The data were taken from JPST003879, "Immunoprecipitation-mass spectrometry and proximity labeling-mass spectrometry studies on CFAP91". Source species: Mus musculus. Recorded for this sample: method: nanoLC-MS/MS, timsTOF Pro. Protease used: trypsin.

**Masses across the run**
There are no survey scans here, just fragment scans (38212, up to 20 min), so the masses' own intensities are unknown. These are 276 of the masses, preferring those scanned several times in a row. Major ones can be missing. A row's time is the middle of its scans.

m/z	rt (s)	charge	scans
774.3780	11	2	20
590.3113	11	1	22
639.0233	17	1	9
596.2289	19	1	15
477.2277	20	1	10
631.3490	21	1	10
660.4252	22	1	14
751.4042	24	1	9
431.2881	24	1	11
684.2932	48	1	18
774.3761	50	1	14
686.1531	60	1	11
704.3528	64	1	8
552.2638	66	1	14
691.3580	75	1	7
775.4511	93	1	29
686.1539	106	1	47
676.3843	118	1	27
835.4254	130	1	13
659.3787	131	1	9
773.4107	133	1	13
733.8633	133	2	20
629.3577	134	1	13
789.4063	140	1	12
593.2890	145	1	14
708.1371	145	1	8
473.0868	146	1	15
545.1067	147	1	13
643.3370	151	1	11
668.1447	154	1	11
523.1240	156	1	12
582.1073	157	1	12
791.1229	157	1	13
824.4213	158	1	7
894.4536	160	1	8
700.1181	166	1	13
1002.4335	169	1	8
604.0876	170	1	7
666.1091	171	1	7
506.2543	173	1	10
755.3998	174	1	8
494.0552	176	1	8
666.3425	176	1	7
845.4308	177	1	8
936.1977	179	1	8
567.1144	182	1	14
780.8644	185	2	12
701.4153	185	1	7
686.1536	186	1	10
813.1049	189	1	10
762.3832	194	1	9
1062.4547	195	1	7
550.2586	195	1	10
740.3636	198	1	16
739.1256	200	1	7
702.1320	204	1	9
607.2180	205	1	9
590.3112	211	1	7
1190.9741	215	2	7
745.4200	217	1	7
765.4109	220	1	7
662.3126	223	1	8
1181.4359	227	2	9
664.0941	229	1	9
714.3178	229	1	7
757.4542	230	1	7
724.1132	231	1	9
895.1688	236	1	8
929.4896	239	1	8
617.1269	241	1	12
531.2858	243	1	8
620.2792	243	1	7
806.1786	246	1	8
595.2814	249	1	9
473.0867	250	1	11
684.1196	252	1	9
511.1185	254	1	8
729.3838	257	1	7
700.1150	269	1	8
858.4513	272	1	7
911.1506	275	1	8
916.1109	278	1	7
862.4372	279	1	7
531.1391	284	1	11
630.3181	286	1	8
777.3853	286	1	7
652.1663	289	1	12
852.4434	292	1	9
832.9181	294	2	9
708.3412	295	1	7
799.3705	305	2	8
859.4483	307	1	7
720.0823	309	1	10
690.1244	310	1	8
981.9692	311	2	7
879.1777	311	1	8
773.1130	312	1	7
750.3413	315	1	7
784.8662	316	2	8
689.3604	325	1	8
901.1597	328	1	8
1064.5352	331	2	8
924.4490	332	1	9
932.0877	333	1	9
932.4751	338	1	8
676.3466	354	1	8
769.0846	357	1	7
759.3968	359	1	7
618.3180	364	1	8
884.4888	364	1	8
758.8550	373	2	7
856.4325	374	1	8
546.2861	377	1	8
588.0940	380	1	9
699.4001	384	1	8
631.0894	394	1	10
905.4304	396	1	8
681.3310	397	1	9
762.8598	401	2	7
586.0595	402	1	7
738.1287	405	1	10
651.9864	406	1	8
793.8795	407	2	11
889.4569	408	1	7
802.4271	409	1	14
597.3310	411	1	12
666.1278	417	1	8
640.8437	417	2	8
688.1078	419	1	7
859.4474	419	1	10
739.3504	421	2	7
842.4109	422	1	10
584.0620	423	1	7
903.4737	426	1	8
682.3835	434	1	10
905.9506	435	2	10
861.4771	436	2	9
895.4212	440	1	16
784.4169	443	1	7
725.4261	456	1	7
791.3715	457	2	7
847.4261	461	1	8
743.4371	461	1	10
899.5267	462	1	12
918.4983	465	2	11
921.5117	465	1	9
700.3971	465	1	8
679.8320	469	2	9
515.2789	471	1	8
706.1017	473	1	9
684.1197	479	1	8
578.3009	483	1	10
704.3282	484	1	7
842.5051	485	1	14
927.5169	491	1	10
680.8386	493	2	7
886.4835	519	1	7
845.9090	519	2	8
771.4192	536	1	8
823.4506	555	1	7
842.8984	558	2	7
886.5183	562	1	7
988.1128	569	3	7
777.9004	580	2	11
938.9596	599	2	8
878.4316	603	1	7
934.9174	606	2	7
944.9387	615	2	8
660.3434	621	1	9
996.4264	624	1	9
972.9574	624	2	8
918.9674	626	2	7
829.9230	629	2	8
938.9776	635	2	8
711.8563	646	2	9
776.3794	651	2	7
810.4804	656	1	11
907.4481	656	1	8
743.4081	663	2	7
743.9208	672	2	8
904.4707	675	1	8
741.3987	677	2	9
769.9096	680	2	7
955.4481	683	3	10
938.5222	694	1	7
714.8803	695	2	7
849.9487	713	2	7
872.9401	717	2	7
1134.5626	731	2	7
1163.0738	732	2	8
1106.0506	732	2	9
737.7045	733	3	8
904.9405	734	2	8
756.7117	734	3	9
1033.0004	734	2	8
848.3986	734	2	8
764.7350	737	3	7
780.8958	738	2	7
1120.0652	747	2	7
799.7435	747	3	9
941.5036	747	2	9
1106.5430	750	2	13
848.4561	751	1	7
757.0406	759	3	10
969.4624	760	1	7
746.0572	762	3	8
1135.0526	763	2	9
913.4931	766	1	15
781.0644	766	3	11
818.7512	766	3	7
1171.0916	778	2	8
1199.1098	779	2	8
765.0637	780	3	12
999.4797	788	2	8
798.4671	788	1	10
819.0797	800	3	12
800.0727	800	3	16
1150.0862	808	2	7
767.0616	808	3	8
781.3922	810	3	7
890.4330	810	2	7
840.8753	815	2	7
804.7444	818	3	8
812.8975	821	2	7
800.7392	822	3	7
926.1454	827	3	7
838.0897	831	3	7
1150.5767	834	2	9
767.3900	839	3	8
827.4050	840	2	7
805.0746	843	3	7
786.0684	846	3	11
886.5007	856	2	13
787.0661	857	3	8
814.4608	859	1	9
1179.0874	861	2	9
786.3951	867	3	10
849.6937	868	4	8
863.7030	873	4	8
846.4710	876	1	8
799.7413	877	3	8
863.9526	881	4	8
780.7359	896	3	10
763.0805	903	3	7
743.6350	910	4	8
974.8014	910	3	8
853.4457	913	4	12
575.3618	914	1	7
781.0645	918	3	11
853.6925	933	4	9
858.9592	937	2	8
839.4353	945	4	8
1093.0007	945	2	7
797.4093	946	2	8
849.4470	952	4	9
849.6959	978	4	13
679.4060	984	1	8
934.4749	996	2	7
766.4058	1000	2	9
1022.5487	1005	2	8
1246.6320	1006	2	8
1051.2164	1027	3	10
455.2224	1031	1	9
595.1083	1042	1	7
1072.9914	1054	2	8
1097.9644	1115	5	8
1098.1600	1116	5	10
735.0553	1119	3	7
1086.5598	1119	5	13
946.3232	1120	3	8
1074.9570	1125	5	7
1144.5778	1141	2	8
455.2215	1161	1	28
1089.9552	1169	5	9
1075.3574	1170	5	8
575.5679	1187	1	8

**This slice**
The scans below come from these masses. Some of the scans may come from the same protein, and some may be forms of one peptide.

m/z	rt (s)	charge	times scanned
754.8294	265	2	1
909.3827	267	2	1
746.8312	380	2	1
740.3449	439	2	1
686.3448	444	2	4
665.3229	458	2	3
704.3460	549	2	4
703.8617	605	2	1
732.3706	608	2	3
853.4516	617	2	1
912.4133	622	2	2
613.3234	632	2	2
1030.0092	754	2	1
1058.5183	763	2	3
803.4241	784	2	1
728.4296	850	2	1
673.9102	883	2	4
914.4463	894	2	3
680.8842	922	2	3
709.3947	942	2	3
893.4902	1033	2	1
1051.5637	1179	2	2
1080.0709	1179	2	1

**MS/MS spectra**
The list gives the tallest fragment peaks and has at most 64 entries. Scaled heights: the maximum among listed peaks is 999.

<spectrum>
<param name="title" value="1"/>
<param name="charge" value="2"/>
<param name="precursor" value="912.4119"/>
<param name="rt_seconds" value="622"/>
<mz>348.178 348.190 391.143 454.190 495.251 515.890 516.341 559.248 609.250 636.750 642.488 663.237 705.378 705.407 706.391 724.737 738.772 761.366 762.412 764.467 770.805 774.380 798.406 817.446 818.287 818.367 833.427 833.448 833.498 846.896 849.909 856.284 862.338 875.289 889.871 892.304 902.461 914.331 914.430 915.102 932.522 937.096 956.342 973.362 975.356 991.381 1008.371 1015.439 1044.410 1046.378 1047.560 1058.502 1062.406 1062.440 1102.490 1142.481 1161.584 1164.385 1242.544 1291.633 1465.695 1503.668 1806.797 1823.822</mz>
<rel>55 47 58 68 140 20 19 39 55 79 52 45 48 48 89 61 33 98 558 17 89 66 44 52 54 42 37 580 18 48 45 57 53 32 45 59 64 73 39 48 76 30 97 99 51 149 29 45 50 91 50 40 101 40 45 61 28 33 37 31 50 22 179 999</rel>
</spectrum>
Leading candidate: STDTEEDNVAGPLFSNK
Posterior probability: 0.90
What each peak is: y(3) +SNK = 348.190; y(4) +F = 495.251; y(6) +PL = 705.378; y(7) +G = 762.412; y(8) +A = 833.448; y(9) +V = 932.522; y(11) +DN = 1161.584; y(15) 2+ = 818.367; b(6) = 663.237; b(8) +DN = 892.304; b(9) +V = 991.381; b(10) +A = 1062.406; y(14)-NH3 = 1503.668; b(8)-NH3 = 875.289; b(9)-H2O = 973.362; b(10)-H2O = 1044.410; precursor = 1823.822

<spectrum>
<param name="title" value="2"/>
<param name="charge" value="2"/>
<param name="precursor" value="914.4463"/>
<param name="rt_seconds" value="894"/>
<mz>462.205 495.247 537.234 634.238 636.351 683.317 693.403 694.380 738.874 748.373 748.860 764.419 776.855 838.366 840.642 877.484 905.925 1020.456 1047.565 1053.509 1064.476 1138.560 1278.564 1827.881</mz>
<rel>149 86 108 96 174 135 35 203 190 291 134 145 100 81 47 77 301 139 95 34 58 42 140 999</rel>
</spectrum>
Leading candidate: FWQDLM[Oxidation]NIAGTTLSSK
Posterior probability: 0.90
What each peak is: y(6) = 636.351; y(8) +AG = 764.419; y(9) +I = 877.484; y(11) +M[Oxidation]N = 1138.560; b(3) +FWQ = 462.205; b(8) = 1064.476; y(14)-H2O 2+ = 738.874; precursor-NH3 2+ = 905.925; precursor = 1827.881

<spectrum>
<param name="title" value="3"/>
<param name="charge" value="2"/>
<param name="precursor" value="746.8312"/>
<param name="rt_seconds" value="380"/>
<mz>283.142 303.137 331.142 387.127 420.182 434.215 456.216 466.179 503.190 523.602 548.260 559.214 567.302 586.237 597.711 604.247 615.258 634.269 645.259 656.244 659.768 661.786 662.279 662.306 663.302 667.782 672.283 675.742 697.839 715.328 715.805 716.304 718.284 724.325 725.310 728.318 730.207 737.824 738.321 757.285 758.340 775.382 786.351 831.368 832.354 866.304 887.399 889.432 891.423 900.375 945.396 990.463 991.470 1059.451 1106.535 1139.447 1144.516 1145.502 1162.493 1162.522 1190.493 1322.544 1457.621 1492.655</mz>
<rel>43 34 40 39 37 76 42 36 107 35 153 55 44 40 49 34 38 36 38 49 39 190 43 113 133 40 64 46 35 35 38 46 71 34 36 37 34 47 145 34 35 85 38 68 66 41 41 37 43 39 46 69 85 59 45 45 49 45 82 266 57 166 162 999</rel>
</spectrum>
Leading candidate: [Carbamidomethyl]-LC[Carbamidomethyl]GDTNLNNMQR
Posterior probability: 0.85
Runners-up: something else, 0.15
What each peak is: y(3) +MQR = 434.215; y(4) +N = 548.260; y(5) +N = 662.306; y(6) +L = 775.382; y(7) +N = 889.432; y(8) +T = 990.463; y(10) +GD = 1162.522; y(11) +C[Carbamidomethyl] = 1322.544; y(11) 2+ = 661.786; b(2) +[Carbamidomethyl]-LC[Carbamidomethyl] = 331.142; b(4) +GD = 503.190; b(5) +T = 604.247; b(6) +N = 718.284; b(7) +L = 831.368; b(8) +N = 945.396; b(9) +N = 1059.451; b(10) +M = 1190.493; y(10)-H2O = 1144.516; y(10)-NH3 = 1145.502; b(5)-H2O = 586.237; a(10) = 1162.493; precursor-H2O 2+ = 737.824; precursor-NH3 2+ = 738.321; precursor = 1492.655; NLNN internal = 456.216; y(8) M+1 = 991.470

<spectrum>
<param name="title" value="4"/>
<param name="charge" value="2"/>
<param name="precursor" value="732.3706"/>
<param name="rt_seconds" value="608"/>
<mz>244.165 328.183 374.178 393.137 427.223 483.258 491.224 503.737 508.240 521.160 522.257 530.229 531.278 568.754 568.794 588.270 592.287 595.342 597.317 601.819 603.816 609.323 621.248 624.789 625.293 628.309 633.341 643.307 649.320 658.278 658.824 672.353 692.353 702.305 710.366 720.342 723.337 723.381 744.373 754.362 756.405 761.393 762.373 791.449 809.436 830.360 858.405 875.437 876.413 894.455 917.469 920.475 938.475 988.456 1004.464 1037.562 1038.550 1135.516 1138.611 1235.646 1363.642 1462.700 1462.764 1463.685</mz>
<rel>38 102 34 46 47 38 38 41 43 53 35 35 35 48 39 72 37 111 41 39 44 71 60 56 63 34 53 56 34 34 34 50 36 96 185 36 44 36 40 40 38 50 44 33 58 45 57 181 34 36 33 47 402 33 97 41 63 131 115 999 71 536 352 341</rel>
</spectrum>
Leading candidate: [Carbamidomethyl]-GNPTVEVDLYTAK
Posterior probability: 0.70
Runners-up: something else, 0.30
What each peak is: y(5) = 595.342; y(6) +D = 710.366; y(7) +V = 809.436; y(8) +E = 938.475; y(9) +V = 1037.562; y(10) +T = 1138.611; y(11) +P = 1235.646; b(7) = 754.362; y(6)-H2O = 692.353; y(8)-H2O = 920.475; y(11)-H2O 2+ = 609.323; b(5)-H2O = 508.240; VEV internal = 328.183

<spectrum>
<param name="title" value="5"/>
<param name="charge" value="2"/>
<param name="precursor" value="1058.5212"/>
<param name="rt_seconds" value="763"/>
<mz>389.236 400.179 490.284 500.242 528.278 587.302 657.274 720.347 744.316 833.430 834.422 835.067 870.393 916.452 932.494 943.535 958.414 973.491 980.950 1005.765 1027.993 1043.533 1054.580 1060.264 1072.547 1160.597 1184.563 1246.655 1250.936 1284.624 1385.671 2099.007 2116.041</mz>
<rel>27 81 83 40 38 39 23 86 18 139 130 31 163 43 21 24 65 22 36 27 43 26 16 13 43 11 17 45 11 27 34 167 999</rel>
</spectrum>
Leading candidate: [Carbamidomethyl]-VENQENVSNLVIDDTELK
Posterior probability: 0.40
Runners-up: something else, 0.60
What each peak is: y(3) +ELK = 389.236; y(4) +T = 490.284; y(6) +DD = 720.347; y(7) +I = 833.430; y(8) +V = 932.494; y(11) +SNL = 1246.655; b(3) +[Carbamidomethyl]-VEN = 400.179; b(5) +QE = 657.274; b(7) +NV = 870.393; b(10) +SNL = 1184.563; y(5)-H2O = 587.302; precursor = 2116.041

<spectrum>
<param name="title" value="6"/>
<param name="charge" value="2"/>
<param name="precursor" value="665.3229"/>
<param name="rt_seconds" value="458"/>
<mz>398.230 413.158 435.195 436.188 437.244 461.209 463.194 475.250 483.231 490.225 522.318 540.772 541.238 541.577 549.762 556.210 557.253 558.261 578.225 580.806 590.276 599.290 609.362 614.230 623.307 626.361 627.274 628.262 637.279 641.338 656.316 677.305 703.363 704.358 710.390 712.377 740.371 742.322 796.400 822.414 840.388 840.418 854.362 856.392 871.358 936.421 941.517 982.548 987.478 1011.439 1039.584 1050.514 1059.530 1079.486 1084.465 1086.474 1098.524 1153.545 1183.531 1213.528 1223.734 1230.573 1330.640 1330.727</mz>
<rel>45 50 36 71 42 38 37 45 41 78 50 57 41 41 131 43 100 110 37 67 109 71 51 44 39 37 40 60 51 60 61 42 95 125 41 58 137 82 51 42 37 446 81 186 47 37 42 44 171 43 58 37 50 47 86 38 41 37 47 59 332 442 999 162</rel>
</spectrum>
Leading candidate: VDQFHLDDNVK
Posterior probability: 0.99
What each peak is: y(4) = 475.250; y(5) +D = 590.276; y(6) +L = 703.363; y(7) +H = 840.418; y(8) +F = 987.478; y(10) +DQ = 1230.573; b(4) = 490.225; b(6) +HL = 740.371; b(9) +DDN = 1084.465; b(10) +V = 1183.531; y(7)-H2O = 822.414; y(9)-NH3 = 1098.524; y(9)-NH3 2+ = 549.762; a(6) = 712.377; precursor-H2O 2+ = 656.316

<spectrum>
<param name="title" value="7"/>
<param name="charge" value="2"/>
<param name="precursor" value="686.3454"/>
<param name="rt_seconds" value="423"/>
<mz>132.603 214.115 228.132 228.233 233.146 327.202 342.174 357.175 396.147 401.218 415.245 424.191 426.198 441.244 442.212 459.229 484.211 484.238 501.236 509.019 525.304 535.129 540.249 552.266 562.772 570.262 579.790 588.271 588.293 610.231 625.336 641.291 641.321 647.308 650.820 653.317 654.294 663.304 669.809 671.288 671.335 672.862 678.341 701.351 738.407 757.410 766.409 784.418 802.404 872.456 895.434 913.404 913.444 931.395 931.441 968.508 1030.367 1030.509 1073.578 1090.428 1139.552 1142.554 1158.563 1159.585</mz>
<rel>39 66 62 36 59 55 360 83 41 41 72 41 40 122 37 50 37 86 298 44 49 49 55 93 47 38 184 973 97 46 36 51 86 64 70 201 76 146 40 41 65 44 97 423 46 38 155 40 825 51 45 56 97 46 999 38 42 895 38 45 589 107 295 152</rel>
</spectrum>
Leading candidate: [Acetyl]-GVEIETISPGDGR
Posterior probability: 0.90
What each peak is: y(5) = 501.236; y(6) +S = 588.271; y(7) +I = 701.351; y(8) +T = 802.404; y(9) +E = 931.441; b(6) = 671.335; b(7) +I = 784.418; b(9) +SP = 968.508; y(5)-NH3 = 484.211; y(6)-H2O = 570.262; y(7)-H2O 2+ = 342.174; y(9)-H2O = 913.444; b(5)-H2O = 552.266; b(6)-H2O = 653.317; b(7)-H2O = 766.409

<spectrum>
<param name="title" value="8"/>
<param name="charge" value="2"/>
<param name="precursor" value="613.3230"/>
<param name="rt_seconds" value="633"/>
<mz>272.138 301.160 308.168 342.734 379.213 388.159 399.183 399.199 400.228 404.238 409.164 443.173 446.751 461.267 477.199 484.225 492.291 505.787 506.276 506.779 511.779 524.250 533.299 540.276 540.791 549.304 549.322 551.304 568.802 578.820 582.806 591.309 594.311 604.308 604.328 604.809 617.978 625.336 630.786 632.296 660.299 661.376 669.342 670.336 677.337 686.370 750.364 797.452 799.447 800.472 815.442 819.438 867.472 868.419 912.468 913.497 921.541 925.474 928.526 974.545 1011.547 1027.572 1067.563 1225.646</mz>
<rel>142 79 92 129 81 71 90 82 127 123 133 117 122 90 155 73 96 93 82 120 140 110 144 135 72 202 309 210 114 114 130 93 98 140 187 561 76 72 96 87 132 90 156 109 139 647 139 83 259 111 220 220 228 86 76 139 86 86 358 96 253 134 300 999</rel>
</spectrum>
Leading candidate: [Carbamidomethyl]-TGPNLHGLFGR
Posterior probability: 0.85
Runners-up: something else, 0.15
What each peak is: y(3) +FGR = 379.213; y(4) +L = 492.291; y(5) +G = 549.322; y(6) +H = 686.370; y(7) +L = 799.447; y(7) 2+ = 400.228; y(8) +N = 913.497; y(9) 2+ +P = 505.787; y(10) +G = 1067.563; b(5) = 540.276; b(6) +H = 677.337; y(6)-NH3 = 669.342; b(6)-NH3 = 660.299; precursor-H2O 2+ = 604.328; precursor-NH3 2+ = 604.809; precursor = 1225.646

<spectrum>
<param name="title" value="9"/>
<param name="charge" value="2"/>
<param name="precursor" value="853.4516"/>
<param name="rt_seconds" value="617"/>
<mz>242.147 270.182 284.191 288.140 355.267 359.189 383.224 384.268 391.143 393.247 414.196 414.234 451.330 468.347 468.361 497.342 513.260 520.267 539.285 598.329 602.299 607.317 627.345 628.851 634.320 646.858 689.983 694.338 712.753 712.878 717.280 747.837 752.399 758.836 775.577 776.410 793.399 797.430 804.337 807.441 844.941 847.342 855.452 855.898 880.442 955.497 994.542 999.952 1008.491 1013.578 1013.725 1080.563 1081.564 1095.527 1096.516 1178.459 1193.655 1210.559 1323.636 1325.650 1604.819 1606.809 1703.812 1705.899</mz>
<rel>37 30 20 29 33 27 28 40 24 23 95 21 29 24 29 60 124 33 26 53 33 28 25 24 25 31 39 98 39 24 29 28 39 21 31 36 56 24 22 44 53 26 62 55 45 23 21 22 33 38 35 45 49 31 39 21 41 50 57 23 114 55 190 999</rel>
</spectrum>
Leading candidate: VGLLIDSSQVSSGSQTK
Posterior probability: 0.99
What each peak is: y(5) = 520.267; y(7) +SS = 694.338; y(8) +V = 793.399; y(10) +SQ = 1008.491; y(11) +S = 1095.527; y(12) +D = 1210.559; y(13) +I = 1323.636; y(16) +GLL = 1606.809; b(3) +VGL = 270.182; y(3)-NH3 = 359.189; b(10)-H2O = 994.542; precursor-NH3 2+ = 844.941; precursor = 1705.899

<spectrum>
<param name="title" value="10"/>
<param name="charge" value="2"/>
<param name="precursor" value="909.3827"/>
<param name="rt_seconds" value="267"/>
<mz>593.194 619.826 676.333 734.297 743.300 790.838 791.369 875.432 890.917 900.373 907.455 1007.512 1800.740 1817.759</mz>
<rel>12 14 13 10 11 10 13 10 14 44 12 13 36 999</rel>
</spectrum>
Leading candidate: SNLEESDDHDGTEIEK
Posterior probability: 0.60
Runners-up: something else, 0.40
What each peak is: y(7) = 791.369; y(13)-H2O 2+ = 743.300; precursor-H2O 2+ = 900.373; precursor = 1817.759

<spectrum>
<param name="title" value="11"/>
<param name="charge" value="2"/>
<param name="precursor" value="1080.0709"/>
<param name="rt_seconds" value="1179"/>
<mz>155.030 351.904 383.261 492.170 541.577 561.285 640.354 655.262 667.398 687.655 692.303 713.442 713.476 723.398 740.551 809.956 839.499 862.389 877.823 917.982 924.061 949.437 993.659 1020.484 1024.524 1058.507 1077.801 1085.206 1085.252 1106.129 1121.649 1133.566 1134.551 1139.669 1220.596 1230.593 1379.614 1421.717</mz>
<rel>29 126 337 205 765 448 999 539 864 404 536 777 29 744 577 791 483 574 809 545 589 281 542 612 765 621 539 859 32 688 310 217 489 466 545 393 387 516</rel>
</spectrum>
Leading candidate: [Carbamidomethyl]-LVLEQVVTSIASVADTAEEK
Posterior probability: 0.35
Runners-up: something else, 0.65
What each peak is: y(6) = 692.303; y(9) +SVA = 949.437; y(10) +A = 1020.484; y(11) +I = 1133.566; y(12) +S = 1220.596; b(3) +[Carbamidomethyl]-LVL = 383.261; b(5) +EQ = 640.354; b(10) = 1139.669; b(10)-H2O = 1121.649

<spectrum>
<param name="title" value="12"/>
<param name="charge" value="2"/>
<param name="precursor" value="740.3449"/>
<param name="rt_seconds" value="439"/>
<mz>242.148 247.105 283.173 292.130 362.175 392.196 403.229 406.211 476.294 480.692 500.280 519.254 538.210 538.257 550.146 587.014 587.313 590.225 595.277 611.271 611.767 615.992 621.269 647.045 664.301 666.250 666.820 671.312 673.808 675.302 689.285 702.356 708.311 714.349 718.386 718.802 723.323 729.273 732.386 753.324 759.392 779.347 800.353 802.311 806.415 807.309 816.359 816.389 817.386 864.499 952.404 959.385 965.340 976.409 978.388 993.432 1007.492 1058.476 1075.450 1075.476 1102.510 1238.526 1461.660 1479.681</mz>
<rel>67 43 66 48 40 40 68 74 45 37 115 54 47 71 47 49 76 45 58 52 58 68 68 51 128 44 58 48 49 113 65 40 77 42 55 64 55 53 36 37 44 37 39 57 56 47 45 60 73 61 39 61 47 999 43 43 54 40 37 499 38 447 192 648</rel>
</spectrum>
Leading candidate: LQYVC[Carbamidomethyl]DNSPEVR
Posterior probability: 0.99
What each peak is: y(3) +EVR = 403.229; y(4) +P = 500.280; y(5) +S = 587.313; y(7) +DN = 816.389; y(8) +C[Carbamidomethyl] = 976.409; y(9) +V = 1075.476; y(10) +Y = 1238.526; b(2) +LQ = 242.148; b(5) +YVC[Carbamidomethyl] = 664.301; b(6) +D = 779.347; y(8)-NH3 = 959.385; y(9)-NH3 = 1058.476; y(10)-NH3 2+ = 611.271; y(11)-NH3 2+ = 675.302; precursor = 1479.681; QY internal = 292.130

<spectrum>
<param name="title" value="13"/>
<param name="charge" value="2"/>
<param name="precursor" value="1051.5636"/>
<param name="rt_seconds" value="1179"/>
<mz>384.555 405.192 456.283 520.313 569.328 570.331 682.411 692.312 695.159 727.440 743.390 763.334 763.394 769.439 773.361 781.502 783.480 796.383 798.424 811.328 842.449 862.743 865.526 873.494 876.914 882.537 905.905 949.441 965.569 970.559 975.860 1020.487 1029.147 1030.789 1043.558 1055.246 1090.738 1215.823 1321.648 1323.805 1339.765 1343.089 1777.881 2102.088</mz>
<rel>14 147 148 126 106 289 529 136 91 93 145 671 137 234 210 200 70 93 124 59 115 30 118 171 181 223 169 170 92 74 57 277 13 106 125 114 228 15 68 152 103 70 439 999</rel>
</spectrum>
Leading candidate: LVLEQVVTSIASVADTAEEK
Posterior probability: 0.90
What each peak is: y(3) +EEK = 405.192; y(6) +DTA = 692.312; y(7) +A = 763.334; y(9) +SV = 949.441; y(10) +A = 1020.487; y(13) +TSI = 1321.648; b(6) = 682.411; b(8) +VT = 882.537; b(13) = 1339.765

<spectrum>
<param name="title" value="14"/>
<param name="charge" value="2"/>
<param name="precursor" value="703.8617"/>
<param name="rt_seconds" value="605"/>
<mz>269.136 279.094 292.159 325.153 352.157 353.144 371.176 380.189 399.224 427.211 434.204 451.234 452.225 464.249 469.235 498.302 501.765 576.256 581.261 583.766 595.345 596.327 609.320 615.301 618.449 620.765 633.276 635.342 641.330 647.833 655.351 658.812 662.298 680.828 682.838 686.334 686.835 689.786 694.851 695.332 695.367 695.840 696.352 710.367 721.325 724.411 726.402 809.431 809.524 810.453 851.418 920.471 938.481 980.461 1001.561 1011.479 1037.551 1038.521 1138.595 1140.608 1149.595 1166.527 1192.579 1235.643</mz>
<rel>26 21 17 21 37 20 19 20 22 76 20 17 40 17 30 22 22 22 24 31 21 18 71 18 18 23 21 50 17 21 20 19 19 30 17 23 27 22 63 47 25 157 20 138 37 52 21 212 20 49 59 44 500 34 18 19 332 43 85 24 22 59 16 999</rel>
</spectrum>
Leading candidate: GNPTVEVDLYTAK
Posterior probability: 0.99
What each peak is: y(5) = 595.345; y(6) +D = 710.367; y(7) +V = 809.431; y(8) +E = 938.481; y(9) +V = 1037.551; y(10) +T = 1138.595; y(11) +P = 1235.643; b(5) = 469.235; y(4)-H2O = 464.249; y(8)-H2O = 920.471; y(11)-H2O 2+ = 609.320; b(4)-H2O = 352.157; b(4)-NH3 = 353.144; b(5)-H2O = 451.234; b(6)-NH3 = 581.261; precursor-H2O 2+ = 694.851; precursor-NH3 2+ = 695.332

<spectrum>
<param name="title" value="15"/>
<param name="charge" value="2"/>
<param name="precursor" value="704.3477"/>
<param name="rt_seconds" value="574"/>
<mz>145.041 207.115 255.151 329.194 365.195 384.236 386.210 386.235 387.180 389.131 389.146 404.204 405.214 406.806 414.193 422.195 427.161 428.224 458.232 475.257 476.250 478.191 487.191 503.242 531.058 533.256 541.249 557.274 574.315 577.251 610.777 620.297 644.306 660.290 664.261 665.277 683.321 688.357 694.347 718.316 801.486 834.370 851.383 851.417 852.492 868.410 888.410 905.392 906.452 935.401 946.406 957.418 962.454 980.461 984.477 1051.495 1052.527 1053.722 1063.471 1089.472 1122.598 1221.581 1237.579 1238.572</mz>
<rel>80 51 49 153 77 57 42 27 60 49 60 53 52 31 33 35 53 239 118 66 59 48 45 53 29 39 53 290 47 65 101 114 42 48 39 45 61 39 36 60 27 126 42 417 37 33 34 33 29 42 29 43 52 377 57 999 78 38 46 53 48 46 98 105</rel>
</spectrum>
Leading candidate: [Carbamidomethyl]-IWAEYNVAQEK
Posterior probability: 0.90
What each peak is: y(5) = 574.315; y(6) +N = 688.357; y(7) +Y = 851.417; y(8) +E = 980.461; y(9) +A = 1051.495; y(10) +W = 1237.579; b(3) +[Carbamidomethyl]-IWA = 428.224; b(4) +E = 557.274; b(6) +YN = 834.370; y(3)-NH3 = 387.180; y(8)-H2O = 962.454; y(10)-NH3 2+ = 610.777; a(2) = 329.194; AEYN internal = 478.191; y(10) M+1 = 1238.572

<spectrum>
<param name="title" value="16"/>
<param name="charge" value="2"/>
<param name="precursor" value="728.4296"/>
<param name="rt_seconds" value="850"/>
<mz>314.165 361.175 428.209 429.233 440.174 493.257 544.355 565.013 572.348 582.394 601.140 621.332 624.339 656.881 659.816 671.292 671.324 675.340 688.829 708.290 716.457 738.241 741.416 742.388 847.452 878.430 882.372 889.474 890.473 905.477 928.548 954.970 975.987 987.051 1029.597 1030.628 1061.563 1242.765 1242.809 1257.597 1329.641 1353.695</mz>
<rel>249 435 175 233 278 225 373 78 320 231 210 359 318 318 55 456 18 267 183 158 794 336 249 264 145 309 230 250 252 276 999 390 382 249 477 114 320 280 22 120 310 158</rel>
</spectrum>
Leading candidate: DVVLTNVTVVQLR
Posterior probability: 0.90
What each peak is: y(8) = 928.548; y(9) +T = 1029.597; b(3) +DVV = 314.165; b(7) = 741.416; b(6)-H2O = 624.339

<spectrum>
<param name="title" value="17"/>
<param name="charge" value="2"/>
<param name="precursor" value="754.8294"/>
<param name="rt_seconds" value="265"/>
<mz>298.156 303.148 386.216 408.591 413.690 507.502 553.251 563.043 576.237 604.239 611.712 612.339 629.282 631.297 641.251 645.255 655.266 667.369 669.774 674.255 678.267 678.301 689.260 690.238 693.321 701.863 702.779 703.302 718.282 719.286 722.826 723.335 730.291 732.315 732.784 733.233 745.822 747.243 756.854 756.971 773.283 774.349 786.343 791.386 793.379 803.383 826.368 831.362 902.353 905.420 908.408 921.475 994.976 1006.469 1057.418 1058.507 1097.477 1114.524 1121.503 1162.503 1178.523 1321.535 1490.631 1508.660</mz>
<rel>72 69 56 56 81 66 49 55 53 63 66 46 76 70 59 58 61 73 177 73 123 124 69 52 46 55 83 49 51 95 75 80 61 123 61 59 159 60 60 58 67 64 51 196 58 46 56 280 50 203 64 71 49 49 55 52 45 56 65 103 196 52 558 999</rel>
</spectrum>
Compared with scan 3, the neutral mass is about 16.00 Da heavier. The peaks in common include that scan's b(5), b(6) and b(7). Shifted by that mass: that scan's y(5) to 678.301, y(6) to 791.386, y(7) to 905.420, y(8) to 1006.469, y(10) to 1178.523.
Leading candidate: [Carbamidomethyl]-LC[Carbamidomethyl]GDTNLNNM[Oxidation]QR
Posterior probability: 0.90
What each peak is: y(5) = 678.301; y(6) +L = 791.386; y(7) +N = 905.420; y(8) +T = 1006.469; y(9) +D = 1121.503; y(10) +G = 1178.523; y(11) 2+ +C[Carbamidomethyl] = 669.774; b(5) = 604.239; b(6) +N = 718.282; b(7) +L = 831.362; y(3)-CH4SO = 386.216; y(6)-NH3 = 774.349; y(10)-CH4SO = 1114.524; y(11)-NH3 = 1321.535; a(2) = 303.148; precursor-H2O 2+ = 745.822; precursor = 1508.660

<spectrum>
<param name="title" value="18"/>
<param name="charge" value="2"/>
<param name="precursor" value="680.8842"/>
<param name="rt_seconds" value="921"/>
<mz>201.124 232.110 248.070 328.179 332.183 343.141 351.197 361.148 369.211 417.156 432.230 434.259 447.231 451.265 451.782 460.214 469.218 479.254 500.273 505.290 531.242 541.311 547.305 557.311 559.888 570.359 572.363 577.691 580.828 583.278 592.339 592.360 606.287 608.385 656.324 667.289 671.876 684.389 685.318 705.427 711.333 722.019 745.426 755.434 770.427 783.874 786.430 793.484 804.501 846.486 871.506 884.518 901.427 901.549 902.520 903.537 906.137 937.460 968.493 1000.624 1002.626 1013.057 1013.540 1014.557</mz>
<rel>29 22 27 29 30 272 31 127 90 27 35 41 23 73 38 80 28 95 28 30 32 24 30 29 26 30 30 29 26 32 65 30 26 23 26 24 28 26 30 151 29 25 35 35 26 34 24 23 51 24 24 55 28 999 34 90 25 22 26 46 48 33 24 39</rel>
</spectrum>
Leading candidate: LSC[Carbamidomethyl]VPVLIFANK
Posterior probability: 0.99
What each peak is: y(4) = 479.254; y(5) +I = 592.339; y(6) +L = 705.427; y(7) +V = 804.501; y(8) +P = 901.549; y(9) +V = 1000.624; y(10) 2+ +C[Carbamidomethyl] = 580.828; b(2) +LS = 201.124; b(3) +C[Carbamidomethyl] = 361.148; b(4) +V = 460.214; y(8)-NH3 = 884.518; b(3)-H2O = 343.141; precursor-H2O 2+ = 671.876; SC[Carbamidomethyl] internal = 248.070

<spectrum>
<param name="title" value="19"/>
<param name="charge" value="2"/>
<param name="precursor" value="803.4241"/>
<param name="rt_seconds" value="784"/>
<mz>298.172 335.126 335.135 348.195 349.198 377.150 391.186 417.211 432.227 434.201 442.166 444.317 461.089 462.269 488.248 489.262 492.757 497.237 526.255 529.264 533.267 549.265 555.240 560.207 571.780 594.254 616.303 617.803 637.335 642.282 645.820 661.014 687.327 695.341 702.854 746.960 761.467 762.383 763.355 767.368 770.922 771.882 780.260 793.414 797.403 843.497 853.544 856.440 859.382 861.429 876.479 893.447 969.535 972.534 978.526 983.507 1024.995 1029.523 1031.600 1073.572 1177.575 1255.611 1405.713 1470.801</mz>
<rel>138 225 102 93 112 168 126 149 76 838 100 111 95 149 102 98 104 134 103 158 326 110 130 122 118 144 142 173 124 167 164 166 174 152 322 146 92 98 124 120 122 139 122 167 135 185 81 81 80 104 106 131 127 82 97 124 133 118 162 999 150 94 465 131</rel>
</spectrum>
Leading candidate: [Carbamidomethyl]-YNVVTEGNDIALLK
Posterior probability: 0.40
Runners-up: something else, 0.60
What each peak is: y(4) = 444.317; y(8) = 843.497; y(9) +E = 972.534; y(10) +T = 1073.572; b(2) +[Carbamidomethyl]-YN = 335.135; b(3) +V = 434.201; b(4) +V = 533.267; b(6) +TE = 763.355; b(5)-H2O = 616.303

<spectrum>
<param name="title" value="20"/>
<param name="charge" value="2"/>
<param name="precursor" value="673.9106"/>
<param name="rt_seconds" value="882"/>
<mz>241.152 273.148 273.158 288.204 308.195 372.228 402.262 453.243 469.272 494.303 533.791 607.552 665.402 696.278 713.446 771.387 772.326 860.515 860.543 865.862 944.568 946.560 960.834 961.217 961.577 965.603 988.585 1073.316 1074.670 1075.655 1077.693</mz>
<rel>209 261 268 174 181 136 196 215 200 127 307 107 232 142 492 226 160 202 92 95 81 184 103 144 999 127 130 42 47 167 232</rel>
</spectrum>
Leading candidate: [Carbamidomethyl]-SKITFLLQAIR
Posterior probability: 0.65
Runners-up: SK[Carbamidomethyl]ITFLLQAIR, 0.05; something else, 0.30
These differ only in where the modification sits.
What each peak is, taking the likeliest candidate: y(2) +IR = 288.204; y(7) = 860.543; y(8) +T = 961.577; y(9) +I = 1074.670; b(2) +[Carbamidomethyl]-SK = 273.158; b(7) = 860.515; b(8) +Q = 988.585; y(8)-NH3 = 944.568; b(4)-H2O = 469.272; precursor-NH3 2+ = 665.402

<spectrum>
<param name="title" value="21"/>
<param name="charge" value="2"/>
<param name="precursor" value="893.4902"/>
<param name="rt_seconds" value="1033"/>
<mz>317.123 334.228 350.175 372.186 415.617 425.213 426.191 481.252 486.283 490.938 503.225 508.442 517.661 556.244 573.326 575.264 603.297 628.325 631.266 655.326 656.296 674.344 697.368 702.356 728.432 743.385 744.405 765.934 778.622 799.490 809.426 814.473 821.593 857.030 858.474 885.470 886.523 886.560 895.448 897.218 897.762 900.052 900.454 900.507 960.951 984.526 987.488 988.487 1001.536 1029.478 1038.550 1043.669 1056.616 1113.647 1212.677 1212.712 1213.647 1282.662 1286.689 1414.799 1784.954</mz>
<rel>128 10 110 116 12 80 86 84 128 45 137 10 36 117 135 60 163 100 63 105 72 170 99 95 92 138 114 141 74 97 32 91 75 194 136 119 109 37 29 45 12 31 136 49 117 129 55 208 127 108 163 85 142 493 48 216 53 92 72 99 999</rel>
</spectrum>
Leading candidate: ASVNAMVGGLSLLSPELK
Posterior probability: 0.99
What each peak is: y(4) = 486.283; y(5) +S = 573.326; y(7) +LL = 799.490; y(8) +S = 886.523; y(10) +GL = 1056.616; y(11) +G = 1113.647; y(12) +V = 1212.712; y(14) +AM = 1414.799; b(4) = 372.186; b(10) = 900.454; b(11) +S = 987.488; b(13) +LL = 1213.647; b(5)-H2O = 425.213; b(5)-NH3 = 426.191; b(7)-H2O = 655.326; b(7)-NH3 = 656.296; b(14)-H2O = 1282.662

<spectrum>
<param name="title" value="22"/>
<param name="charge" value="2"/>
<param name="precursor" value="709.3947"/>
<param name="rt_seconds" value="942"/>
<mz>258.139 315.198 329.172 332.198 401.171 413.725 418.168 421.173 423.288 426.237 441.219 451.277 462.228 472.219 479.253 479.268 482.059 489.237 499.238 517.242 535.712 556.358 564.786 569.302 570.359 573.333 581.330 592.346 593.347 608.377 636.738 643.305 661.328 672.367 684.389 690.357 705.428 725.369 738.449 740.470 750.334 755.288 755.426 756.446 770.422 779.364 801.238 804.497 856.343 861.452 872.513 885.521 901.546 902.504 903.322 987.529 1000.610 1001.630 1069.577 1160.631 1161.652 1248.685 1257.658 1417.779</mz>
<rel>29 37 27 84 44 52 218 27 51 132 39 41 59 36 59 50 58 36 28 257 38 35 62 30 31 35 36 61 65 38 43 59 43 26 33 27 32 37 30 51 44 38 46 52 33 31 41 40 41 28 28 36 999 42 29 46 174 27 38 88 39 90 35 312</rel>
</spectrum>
Relative to scan 18, this peptide measures about 57.02 Da heavier. Shared peaks include scan 18's y(5), y(6), y(7), y(8) and y(9). Moved by the same mass: scan 18's b(3) to 418.168, b(4) to 517.242.
Leading candidate: [Carbamidomethyl]-LSC[Carbamidomethyl]VPVLIFANK
Posterior probability: 0.70
Runners-up: something else, 0.30
What each peak is: y(3) +ANK = 332.198; y(4) +F = 479.268; y(5) +I = 592.346; y(6) +L = 705.428; y(7) +V = 804.497; y(8) +P = 901.546; y(8) 2+ = 451.277; y(9) +V = 1000.610; y(10) +C[Carbamidomethyl] = 1160.631; b(3) +[Carbamidomethyl]-LSC[Carbamidomethyl] = 418.168; b(4) +V = 517.242; y(4)-NH3 = 462.228; b(4)-H2O = 499.238; precursor = 1417.779; PVLIF internal = 570.359

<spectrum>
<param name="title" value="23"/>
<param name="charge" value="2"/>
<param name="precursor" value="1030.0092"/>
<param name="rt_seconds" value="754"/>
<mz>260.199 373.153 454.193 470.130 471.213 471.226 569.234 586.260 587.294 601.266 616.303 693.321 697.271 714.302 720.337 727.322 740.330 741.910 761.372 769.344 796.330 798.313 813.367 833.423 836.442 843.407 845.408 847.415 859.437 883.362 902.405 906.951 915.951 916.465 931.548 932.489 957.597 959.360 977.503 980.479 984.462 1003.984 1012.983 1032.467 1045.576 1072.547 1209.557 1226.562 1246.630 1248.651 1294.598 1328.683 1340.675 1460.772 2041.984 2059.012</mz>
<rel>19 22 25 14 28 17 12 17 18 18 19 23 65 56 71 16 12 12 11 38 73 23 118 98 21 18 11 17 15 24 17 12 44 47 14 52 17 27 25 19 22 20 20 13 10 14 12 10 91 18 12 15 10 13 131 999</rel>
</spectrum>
Leading candidate: VENQENVSNLVIDDTELK
Posterior probability: 0.99
What each peak is: y(2) +LK = 260.199; y(6) = 720.337; y(7) +I = 833.423; y(8) +V = 932.489; y(9) +L = 1045.576; y(11) +SN = 1246.630; y(16) 2+ = 915.951; y(17) 2+ +E = 980.479; b(4) = 471.226; b(6) +EN = 714.302; b(7) +V = 813.367; y(5)-H2O = 587.294; y(12)-NH3 = 1328.683; y(16)-H2O 2+ = 906.951; b(4)-NH3 = 454.193; b(6)-NH3 = 697.271; b(8)-NH3 = 883.362; b(11)-NH3 = 1209.557; precursor = 2059.012

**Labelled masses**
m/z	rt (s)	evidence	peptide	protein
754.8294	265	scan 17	[Carbamidomethyl]-LC[Carbamidomethyl]GDTNLNNM[Oxidation]QR	Ipo5
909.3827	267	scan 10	SNLEESDDHDGTEIEK (uncertain)	Stk31, if the peptide is right
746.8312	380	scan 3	[Carbamidomethyl]-LC[Carbamidomethyl]GDTNLNNMQR	Ipo5
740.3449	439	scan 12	LQYVC[Carbamidomethyl]DNSPEVR	Ipo5
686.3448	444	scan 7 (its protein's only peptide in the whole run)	[Acetyl]-GVEIETISPGDGR	Fkbp1b (rests on one peptide)
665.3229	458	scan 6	VDQFHLDDNVK	Stk31
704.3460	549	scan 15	[Carbamidomethyl]-IWAEYNVAQEK	Stk31
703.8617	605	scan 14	GNPTVEVDLYTAK	Eno1 (or a close relative)
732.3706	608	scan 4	[Carbamidomethyl]-GNPTVEVDLYTAK (uncertain)	Eno1 (or a close relative), if the peptide is right
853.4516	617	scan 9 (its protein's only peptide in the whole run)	VGLLIDSSQVSSGSQTK	Vwa3a (rests on one peptide)
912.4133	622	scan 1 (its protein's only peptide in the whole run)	STDTEEDNVAGPLFSNK	Cabyr (rests on one peptide)
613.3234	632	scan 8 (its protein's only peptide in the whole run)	[Carbamidomethyl]-TGPNLHGLFGR	CYCS of Bos taurus, a contaminant (rests on one peptide)
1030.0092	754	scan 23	VENQENVSNLVIDDTELK	Cap1
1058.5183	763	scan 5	[Carbamidomethyl]-VENQENVSNLVIDDTELK (only a guess)	Cap1, if the peptide is right
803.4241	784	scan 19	[Carbamidomethyl]-YNVVTEGNDIALLK (only a guess)	Acr, if the peptide is right
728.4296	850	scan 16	DVVLTNVTVVQLR	Gapdhs
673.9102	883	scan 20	[Carbamidomethyl]-SKITFLLQAIR (uncertain)	Ipo5, if the peptide is right
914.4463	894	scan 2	FWQDLM[Oxidation]NIAGTTLSSK	Cct2
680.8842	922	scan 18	LSC[Carbamidomethyl]VPVLIFANK	Arl3
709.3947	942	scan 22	[Carbamidomethyl]-LSC[Carbamidomethyl]VPVLIFANK (uncertain)	Arl3, if the peptide is right
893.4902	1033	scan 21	ASVNAMVGGLSLLSPELK	Stk31
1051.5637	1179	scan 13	LVLEQVVTSIASVADTAEEK	Ipo5
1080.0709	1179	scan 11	[Carbamidomethyl]-LVLEQVVTSIASVADTAEEK (only a guess)	Ipo5, if the peptide is right

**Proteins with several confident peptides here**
- Scans 3, 12, 13 and 17: 3 peptides of Importin-5 (Ipo5, Q8BKC5). These scans cover residues 265-276, 507-526 and 911-922 of its 1097 residues. Scans 11 and 20 may belong here too.
- Scans 6, 15 and 21: 3 peptides of Serine/threonine-protein kinase 31 (Stk31, Q99MW1). These scans cover residues 414-424, 884-901 and 939-949 of its 1018 residues. Scan 10 may belong here too.